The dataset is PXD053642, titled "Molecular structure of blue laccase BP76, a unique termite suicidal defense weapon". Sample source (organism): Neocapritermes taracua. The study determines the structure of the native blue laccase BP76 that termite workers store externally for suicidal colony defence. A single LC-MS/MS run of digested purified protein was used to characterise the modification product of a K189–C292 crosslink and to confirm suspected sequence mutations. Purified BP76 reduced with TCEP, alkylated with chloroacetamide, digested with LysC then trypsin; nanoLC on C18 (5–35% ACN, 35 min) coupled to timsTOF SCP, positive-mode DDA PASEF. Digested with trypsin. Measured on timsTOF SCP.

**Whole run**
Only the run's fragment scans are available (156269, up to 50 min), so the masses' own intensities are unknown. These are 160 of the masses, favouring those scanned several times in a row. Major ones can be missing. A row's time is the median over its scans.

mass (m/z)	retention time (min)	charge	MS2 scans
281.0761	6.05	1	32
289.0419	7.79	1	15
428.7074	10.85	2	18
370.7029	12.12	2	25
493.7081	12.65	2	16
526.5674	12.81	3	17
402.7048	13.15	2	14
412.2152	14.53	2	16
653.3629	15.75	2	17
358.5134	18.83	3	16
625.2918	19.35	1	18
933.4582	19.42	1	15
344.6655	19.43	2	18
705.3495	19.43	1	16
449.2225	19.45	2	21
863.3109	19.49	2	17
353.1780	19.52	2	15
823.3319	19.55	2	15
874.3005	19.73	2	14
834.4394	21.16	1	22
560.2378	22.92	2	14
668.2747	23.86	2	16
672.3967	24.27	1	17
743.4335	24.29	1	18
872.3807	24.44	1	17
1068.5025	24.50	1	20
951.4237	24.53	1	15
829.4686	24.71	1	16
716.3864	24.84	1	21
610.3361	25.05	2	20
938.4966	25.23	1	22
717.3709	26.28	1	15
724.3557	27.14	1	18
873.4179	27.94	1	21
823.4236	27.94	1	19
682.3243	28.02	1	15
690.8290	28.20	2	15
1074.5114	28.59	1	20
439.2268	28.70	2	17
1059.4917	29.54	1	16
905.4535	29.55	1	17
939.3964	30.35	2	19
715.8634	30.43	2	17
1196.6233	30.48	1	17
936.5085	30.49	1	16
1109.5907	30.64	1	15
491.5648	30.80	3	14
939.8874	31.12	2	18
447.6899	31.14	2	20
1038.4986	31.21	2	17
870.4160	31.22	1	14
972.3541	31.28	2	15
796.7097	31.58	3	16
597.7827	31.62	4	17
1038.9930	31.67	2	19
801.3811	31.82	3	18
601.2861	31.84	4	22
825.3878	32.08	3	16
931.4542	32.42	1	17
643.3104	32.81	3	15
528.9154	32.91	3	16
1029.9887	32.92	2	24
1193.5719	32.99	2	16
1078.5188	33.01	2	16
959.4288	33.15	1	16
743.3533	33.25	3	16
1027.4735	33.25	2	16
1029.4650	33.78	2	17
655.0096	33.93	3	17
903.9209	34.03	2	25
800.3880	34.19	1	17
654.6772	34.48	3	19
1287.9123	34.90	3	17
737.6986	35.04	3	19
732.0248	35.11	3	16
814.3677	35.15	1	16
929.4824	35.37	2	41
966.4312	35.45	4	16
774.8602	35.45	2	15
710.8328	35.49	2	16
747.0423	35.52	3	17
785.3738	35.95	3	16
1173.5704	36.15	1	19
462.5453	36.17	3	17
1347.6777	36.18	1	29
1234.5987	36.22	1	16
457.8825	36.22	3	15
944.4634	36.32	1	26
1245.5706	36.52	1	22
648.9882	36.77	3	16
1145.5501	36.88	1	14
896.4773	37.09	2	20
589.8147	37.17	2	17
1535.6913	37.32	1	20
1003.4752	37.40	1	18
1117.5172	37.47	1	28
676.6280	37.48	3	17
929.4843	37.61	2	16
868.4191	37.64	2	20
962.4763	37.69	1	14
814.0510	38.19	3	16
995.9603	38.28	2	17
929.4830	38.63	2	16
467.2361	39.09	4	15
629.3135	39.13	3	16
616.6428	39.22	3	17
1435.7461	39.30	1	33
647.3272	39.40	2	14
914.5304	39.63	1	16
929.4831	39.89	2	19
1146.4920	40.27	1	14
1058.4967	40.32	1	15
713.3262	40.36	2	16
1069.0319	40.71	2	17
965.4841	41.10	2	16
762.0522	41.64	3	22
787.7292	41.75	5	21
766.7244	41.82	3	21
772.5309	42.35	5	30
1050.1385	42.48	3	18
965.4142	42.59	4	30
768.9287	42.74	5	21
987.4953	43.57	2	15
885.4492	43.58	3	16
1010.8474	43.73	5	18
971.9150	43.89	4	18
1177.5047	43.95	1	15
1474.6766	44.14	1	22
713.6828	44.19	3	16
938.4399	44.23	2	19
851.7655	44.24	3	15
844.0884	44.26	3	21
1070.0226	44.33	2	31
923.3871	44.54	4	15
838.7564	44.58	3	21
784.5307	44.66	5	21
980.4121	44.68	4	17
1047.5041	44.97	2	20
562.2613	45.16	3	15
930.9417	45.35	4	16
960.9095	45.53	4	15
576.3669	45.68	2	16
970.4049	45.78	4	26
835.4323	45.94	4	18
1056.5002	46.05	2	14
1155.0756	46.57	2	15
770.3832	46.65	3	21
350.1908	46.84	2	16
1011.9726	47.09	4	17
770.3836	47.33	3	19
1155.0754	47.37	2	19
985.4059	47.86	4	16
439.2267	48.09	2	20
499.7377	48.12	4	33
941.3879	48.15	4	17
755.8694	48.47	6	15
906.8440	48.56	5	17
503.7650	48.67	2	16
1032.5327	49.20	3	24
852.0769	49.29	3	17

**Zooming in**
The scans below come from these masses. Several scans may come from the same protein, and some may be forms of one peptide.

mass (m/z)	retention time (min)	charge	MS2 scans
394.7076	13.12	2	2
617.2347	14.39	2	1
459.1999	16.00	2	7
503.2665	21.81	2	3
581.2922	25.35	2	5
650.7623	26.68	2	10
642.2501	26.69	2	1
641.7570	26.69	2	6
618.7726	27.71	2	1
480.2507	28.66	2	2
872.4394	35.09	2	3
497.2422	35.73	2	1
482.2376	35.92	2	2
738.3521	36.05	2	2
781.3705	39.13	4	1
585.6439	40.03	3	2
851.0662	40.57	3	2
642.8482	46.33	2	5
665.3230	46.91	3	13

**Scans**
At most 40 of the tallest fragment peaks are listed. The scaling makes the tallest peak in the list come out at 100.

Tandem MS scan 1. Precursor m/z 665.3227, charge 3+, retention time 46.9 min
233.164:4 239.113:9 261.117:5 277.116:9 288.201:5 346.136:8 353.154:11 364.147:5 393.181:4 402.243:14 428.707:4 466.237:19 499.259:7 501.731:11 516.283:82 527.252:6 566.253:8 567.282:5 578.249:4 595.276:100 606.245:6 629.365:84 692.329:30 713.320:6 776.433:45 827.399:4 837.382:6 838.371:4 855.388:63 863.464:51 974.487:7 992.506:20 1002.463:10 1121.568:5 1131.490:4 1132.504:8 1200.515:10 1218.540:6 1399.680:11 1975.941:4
Interpreted peaks: y2 +LR (288.201), y3 +N (402.243), y4 +N (516.283), y5 +I (629.365), y6 +F (776.433), y7 +S (863.464), y8 +E (992.506), y11 +PYF (1399.680), b2 +TH (239.113), b3 +N (353.154), b4 +L (466.237), b5 +E (595.276), b6 +P (692.329), b7 +Y (855.388), b8 +F (1002.463), b8^2 (501.731), b9 +E (1131.490), b9^2 (566.253), b10 +S (1218.540), y4-NH3 (499.259), y8-H2O (974.487), y9-H2O (1121.568), b5-NH3 (578.249), b7-H2O (837.382), b7-NH3 (838.371), b10-H2O (1200.515), a5 (567.282), a7 (827.399), internal-FE (277.116), internal-FES-H2O (346.136), internal-FES (364.147)
Rank 1: THNLEPYFESFINNLR (near certain)

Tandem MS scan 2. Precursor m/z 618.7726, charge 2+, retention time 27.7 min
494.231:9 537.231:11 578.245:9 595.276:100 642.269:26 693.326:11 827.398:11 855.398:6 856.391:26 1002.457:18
Compared with scan 1, the neutral mass is about 757.42 Da lighter. The peaks in common include that scan's b5, b7 and b8. Moved by the same mass: scan 1's y11 to 642.269 (y5 here).
Interpreted peaks: y5 (642.269), b5 (595.276), b7 +PY (855.398), b8 +F (1002.457), internal-EPYF (537.231)
Rank 1: THNLEPYFES (likely)

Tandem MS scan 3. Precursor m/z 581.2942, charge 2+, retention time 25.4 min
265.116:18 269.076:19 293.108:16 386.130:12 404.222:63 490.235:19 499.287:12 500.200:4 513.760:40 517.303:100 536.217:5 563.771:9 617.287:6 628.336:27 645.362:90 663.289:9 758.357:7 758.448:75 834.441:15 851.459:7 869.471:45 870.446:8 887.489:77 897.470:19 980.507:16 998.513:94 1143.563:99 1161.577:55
Interpreted peaks: y4 (404.222), y5 +I (517.303), y6 +Q (645.362), y7 +L (758.448), y8 +E[-18.0106] (869.471), y9 +E (998.513), b2 +YE (293.108), b6 (758.357), y5-H2O (499.287), y6-NH3 (628.336), y8-H2O (851.459), y9-H2O (980.507), b3-H2O (386.130), a2 (265.116), precursor (1161.577)
Rank 1: YEE[-18.0106]LQITAGR (very likely)

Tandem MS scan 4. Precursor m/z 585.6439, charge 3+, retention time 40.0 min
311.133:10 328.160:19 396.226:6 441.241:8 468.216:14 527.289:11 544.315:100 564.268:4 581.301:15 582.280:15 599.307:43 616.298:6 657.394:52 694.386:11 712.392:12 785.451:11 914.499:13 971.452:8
Interpreted peaks: y4 (544.315), y5 +L (657.394), y6 +Q (785.451), y7 +E (914.499), b3 +QAQ (328.160), b4 +I (441.241), b6 +SA (599.307), b7 +L (712.392), y4-NH3 (527.289), b3-NH3 (311.133), b6-H2O (581.301), b6-NH3 (582.280), b7-H2O (694.386)
Rank 1: QAQISALEEQLQQIR (near certain)

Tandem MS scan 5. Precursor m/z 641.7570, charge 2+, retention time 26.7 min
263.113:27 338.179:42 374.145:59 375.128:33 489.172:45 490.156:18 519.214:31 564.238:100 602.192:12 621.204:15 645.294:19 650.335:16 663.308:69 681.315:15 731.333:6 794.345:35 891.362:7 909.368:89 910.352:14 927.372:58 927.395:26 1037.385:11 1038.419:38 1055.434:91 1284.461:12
Interpreted peaks: y2 +YR (338.179), y4 +ED[-18.0106] (564.238), y5 +V (663.308), y6 +M (794.345), y7 +D (909.368), y8^2 +Q (519.214), b3 +NMQ (374.145), b4 +D (489.172), y5-H2O (645.294), y7-H2O (891.362), b5-H2O (602.192), internal-MQD (375.128)
Rank 1: NMQDMVED[-18.0106]YR (toss-up) or NMQDMVE[-18.0106]DYR (toss-up)

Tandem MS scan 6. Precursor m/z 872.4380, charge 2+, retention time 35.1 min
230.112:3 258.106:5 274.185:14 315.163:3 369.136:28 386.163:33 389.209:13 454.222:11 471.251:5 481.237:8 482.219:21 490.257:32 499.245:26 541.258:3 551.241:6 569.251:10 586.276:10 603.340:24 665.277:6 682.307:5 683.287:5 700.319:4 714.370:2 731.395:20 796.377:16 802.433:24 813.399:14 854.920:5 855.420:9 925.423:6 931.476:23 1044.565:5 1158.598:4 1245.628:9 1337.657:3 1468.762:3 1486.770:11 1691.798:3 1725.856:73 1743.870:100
Interpreted peaks: y2 +VR (274.185), y3 +D (389.209), y4 +T (490.257), y5 +I (603.340), y6 +Q (731.395), y7 +A (802.433), y8 +E (931.476), y9 +L (1044.565), y10 +N (1158.598), y11 +S (1245.628), y13 +QI (1486.770), b2 +QE (258.106), b3 +Q (386.163), b4 +I (499.245), b5 +S (586.276), b6 +N (700.319), b7 +L (813.399), y6-NH3 (714.370), y13-H2O (1468.762), b3-NH3 (369.136), b4-H2O (481.237), b4-NH3 (482.219), b5-NH3 (569.251), b6-H2O (682.307), b6-NH3 (683.287), b7-NH3 (796.377), b8-NH3 (925.423), b12-H2O (1337.657), a2 (230.112), a4 (471.251), precursor (1743.870), internal-ISN (315.163)
Rank 1: QEQISNLEAQITDVR (near certain)

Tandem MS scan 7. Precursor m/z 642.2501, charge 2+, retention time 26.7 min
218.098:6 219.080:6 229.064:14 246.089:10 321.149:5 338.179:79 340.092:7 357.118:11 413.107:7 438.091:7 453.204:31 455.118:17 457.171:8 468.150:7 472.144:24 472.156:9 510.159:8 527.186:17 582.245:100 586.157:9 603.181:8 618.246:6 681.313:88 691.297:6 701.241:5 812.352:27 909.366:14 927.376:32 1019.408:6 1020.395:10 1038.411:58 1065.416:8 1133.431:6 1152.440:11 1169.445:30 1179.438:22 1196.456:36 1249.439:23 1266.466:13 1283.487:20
Interpreted peaks: y2 +YR (338.179), y3 +D (453.204), y4 +E (582.245), y5 +V (681.313), y6 +M (812.352), y7 +D (927.376), y8 +Q[-17.0265] (1038.411), y9 +M (1169.445), b2 +NM (246.089), b3 +Q[-17.0265] (357.118), b4 +D (472.144), b5 +M (603.181), y2-NH3 (321.149), y7-H2O (909.366), y8-H2O (1020.395), b2-NH3 (229.064), b3-NH3 (340.092), b4-NH3 (455.118), b5-NH3 (586.157), precursor (1283.487), internal-Q[-17.0265]DMV (457.171)
Rank 1: NMQ[-17.0265]DMVEDYR (likely)

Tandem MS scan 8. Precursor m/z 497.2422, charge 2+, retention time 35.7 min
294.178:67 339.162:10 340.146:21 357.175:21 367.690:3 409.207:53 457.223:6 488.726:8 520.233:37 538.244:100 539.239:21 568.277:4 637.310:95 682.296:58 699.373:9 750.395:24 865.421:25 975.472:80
Interpreted peaks: y2 +FK (294.178), y3 +D (409.207), y4 +E (538.244), y5 +V (637.310), y6 +L (750.395), y7 +D (865.421), b3 +QDL (357.175), y4-H2O (520.233), b3-H2O (339.162), b3-NH3 (340.146), b6-H2O (682.296), precursor-NH3^2 (488.726), internal-DLVE (457.223)
Rank 1: QDLVEDFK (near certain)

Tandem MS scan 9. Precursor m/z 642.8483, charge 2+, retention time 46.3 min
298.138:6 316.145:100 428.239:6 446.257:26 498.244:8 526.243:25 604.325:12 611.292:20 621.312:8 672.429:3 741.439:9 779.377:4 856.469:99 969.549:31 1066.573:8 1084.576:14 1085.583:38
Interpreted peaks: y4 (446.257), y6 +II (672.429), y7 +S[-18.0106] (741.439), y8 +D (856.469), y9 +L (969.549), y10 +D (1084.576), b3 +SLD (316.145), y10-H2O (1066.573), b3-H2O (298.138), b5-H2O (526.243)
Rank 1: SLDLDS[-18.0106]IIAEVK (toss-up) or SLDLD[-18.0106]SIIAEVK (long shot)

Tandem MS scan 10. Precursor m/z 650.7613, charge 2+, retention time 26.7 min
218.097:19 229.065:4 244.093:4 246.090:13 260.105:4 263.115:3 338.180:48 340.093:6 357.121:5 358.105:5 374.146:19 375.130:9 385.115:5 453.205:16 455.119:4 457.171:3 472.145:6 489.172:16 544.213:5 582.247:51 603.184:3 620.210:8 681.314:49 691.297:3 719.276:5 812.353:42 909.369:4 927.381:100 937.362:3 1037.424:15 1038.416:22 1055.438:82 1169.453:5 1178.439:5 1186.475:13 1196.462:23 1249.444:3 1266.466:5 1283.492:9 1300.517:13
Interpreted peaks: y2 +YR (338.180), y3 +D (453.205), y4 +E (582.247), y5 +V (681.314), y6 +M (812.353), y7 +D (927.381), y8 +Q (1055.438), y9 +M (1186.475), b2 +NM (246.090), b3 +Q (374.146), b4 +D (489.172), b5 +M (620.210), b6 +V (719.276), y7-H2O (909.369), y8-H2O (1037.424), y8-NH3 (1038.416), y9-NH3 (1169.453), b2-NH3 (229.065), b3-NH3 (357.121), b4-NH3 (472.145), b5-NH3 (603.184), a2 (218.097), precursor (1300.517), internal-QD (244.093), internal-MQ (260.105), internal-MQD (375.130)
Rank 1: NMQDMVEDYR (near certain)

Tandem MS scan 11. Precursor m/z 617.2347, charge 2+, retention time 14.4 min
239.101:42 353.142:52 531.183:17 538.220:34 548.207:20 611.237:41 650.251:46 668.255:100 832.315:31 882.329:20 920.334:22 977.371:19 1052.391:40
Interpreted peaks: y2 +GY (239.101), y4 +GG (353.142), y8 (611.237), y9 +G (668.255), b15 (1052.391), y9-H2O (650.251), b7-H2O (548.207), b13-H2O (920.334)
Rank 1: GGSGGSYGGGGSGGGY (very likely)

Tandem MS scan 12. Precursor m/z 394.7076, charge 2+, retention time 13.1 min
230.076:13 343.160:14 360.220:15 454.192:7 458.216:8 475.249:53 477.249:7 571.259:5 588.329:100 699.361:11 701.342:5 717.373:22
Interpreted peaks: y3 +NVK (360.220), y4 +D (475.249), y5 +I (588.329), y6 +E (717.373), y4-NH3 (458.216), y6-H2O (699.361), internal-DN (230.076), internal-IDN (343.160)
Rank 1: AEIDNVK (near certain)

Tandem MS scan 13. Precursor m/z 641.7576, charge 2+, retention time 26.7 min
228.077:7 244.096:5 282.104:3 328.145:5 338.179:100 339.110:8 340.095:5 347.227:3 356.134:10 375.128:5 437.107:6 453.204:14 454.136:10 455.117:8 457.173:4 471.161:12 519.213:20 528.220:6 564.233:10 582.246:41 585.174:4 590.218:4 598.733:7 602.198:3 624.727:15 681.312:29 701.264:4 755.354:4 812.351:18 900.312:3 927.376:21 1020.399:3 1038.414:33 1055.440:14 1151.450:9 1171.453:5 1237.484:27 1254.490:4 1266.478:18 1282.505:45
Interpreted peaks: -
Rank 1: none found

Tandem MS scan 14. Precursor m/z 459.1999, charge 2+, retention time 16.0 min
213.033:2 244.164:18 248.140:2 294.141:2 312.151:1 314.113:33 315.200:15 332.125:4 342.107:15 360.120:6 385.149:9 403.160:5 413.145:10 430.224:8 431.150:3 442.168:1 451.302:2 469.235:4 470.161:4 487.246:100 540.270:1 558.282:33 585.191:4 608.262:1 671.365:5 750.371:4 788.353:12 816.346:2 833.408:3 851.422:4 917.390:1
Interpreted peaks: -
Rank 1: unidentified

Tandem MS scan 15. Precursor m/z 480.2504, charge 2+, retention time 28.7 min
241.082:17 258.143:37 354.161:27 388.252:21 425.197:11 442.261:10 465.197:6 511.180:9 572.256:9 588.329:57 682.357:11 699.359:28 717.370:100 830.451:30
Interpreted peaks: y3 +LQK (388.252), y5 +EA (588.329), y6 +E (717.370), y7 +L (830.451), b5 (572.256), y2-NH3 (258.143), y4-NH3 (442.261), y6-H2O (699.359), b3-H2O (354.161)
Rank 1: ELEEALQK (near certain)

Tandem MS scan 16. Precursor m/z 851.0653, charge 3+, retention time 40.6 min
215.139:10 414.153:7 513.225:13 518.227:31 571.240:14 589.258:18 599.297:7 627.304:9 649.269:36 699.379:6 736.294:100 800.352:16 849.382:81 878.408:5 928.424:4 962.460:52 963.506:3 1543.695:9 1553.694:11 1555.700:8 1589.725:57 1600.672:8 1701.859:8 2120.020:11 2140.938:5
Interpreted peaks: y4 (518.227), y5 +M (649.269), y6 +S (736.294), y7 +L (849.382), y8 +I (962.460), b5 (589.258), b14 (1589.725), b5-H2O (571.240), b7-H2O (800.352), a2 (215.139)
Rank 1: ELSQMQTQISETNVILSMDNNR (very likely)

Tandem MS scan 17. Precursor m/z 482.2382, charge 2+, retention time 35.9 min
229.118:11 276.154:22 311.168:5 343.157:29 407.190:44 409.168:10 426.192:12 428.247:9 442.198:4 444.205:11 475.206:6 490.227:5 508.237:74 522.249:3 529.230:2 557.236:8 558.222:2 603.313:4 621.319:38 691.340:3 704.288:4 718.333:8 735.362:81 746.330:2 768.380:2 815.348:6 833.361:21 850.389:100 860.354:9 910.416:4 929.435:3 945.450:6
Interpreted peaks: y2 +EK (276.154), y3 +M (407.190), y4 +T (508.237), y5 +L (621.319), y5^2 (311.168), y6 +N (735.362), y7 +D (850.389), b2 +LD (229.118), b3 +N (343.157), y4-H2O (490.227), y5-H2O (603.313), y6-NH3 (718.333), y7-NH3 (833.361), internal-DNLT (444.205)
Rank 1: LDNLTMEK (near certain)

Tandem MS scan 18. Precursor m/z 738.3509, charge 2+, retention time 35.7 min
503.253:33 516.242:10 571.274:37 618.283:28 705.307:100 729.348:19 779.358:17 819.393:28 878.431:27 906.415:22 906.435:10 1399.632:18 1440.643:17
Interpreted peaks: y4 (503.253), y5 +D (618.283), y6 +S (705.307), b5 (571.274), precursor-H2O^2 (729.348)
Rank 1: SNLQQSISDAEQR (very likely)

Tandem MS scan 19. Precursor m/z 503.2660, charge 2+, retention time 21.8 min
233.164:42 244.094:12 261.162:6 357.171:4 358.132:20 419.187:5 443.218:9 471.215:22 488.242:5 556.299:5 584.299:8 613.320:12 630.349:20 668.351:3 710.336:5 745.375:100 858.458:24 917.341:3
Interpreted peaks: y6 (745.375), y7 +L (858.458), b2 +FL (261.162), a2 (233.164)
Rank 1: FLEQQNKV (long shot)

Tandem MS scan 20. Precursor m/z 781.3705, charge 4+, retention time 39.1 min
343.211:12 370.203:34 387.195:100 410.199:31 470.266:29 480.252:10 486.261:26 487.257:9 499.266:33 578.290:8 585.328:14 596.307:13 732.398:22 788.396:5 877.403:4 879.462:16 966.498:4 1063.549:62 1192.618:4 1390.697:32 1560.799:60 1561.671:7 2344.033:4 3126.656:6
Interpreted peaks: y3 +DPR (387.195), b5 (596.307), b5-H2O (578.290)
Rank 1: YGLYVVDEANIETHGMVPM[+15.9949]NRLTDDPR at M+1 (long shot) or YGLYVVDEANIETHGM[+15.9949]VPMNRLTDDPR at M+1 (long shot)

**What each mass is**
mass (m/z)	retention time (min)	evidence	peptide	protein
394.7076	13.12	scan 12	AEIDNVK	KRT5 of Homo sapiens (or a close relative), a contaminant
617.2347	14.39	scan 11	GGSGGSYGGGGSGGGY	KRT9 of Homo sapiens (or a close relative), a contaminant
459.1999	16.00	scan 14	no label	-
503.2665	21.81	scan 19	FLEQQNKV (only a guess)	KRT5 of Homo sapiens (or a close relative), a contaminant, if the peptide is right
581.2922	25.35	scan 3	YEE[-18.0106]LQITAGR	KRT1 of Homo sapiens (or a close relative), a contaminant
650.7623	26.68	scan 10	NMQDMVEDYR	KRT1 of Homo sapiens (or a close relative), a contaminant
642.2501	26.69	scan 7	NMQ[-17.0265]DMVEDYR (uncertain)	KRT1 of Homo sapiens (or a close relative), a contaminant, if the peptide is right
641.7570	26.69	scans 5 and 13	NMQDMVED[-18.0106]YR (site uncertain)	KRT1 of Homo sapiens (or a close relative), a contaminant
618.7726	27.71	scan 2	THNLEPYFES (uncertain)	KRT1 of Homo sapiens (or a close relative), a contaminant, if the peptide is right
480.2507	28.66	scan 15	ELEEALQK	KRT5 of Homo sapiens (or a close relative), a contaminant
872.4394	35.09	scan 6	QEQISNLEAQITDVR	KRT9 of Homo sapiens (or a close relative), a contaminant
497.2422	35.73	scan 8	QDLVEDFK	KRT5 of Homo sapiens (or a close relative), a contaminant
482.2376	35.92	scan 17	LDNLTMEK	KRT9 of Homo sapiens (or a close relative), a contaminant
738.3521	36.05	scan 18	SNLQQSISDAEQR	KRT1 of Homo sapiens (or a close relative), a contaminant
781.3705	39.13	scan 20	YGLYVVDEANIETHGMVPM[+15.9949]NRLTDDPR at M+1 (only a guess)	lacZ, if the peptide is right
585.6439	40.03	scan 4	QAQISALEEQLQQIR	KRT10 of Homo sapiens (or a close relative), a contaminant
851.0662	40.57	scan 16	ELSQMQTQISETNVILSMDNNR	KRT1 of Homo sapiens (or a close relative), a contaminant
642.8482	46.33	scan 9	SLDLDS[-18.0106]IIAEVK (site uncertain)	KRT1 of Homo sapiens (or a close relative), a contaminant
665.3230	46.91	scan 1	THNLEPYFESFINNLR	KRT1 of Homo sapiens (or a close relative), a contaminant

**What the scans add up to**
- Scans 1, 3, 5, 9, 10, 16 and 18: 6 peptides of Keratin, type II cytoskeletal 1 (KRT1, P04264, Homo sapiens), a common contaminant. These scans cover residues 224-239, 258-267, 322-355, 377-386 and 420-432 of its 644 residues. Scans 2 and 7 may belong here too.
- Scans 6, 11 and 17: 3 peptides of Keratin, type I cytoskeletal 9 (KRT9, P35527, Homo sapiens), a common contaminant. These scans cover residues 264-271, 413-427 and 491-506 of its 623 residues.
- Scans 8, 12 and 15: 3 peptides of Keratin, type II cytoskeletal 5 (KRT5, P13647, Homo sapiens), a common contaminant. These scans cover residues 248-255, 398-404 and 434-441 of its 590 residues. Scan 19 may belong here too.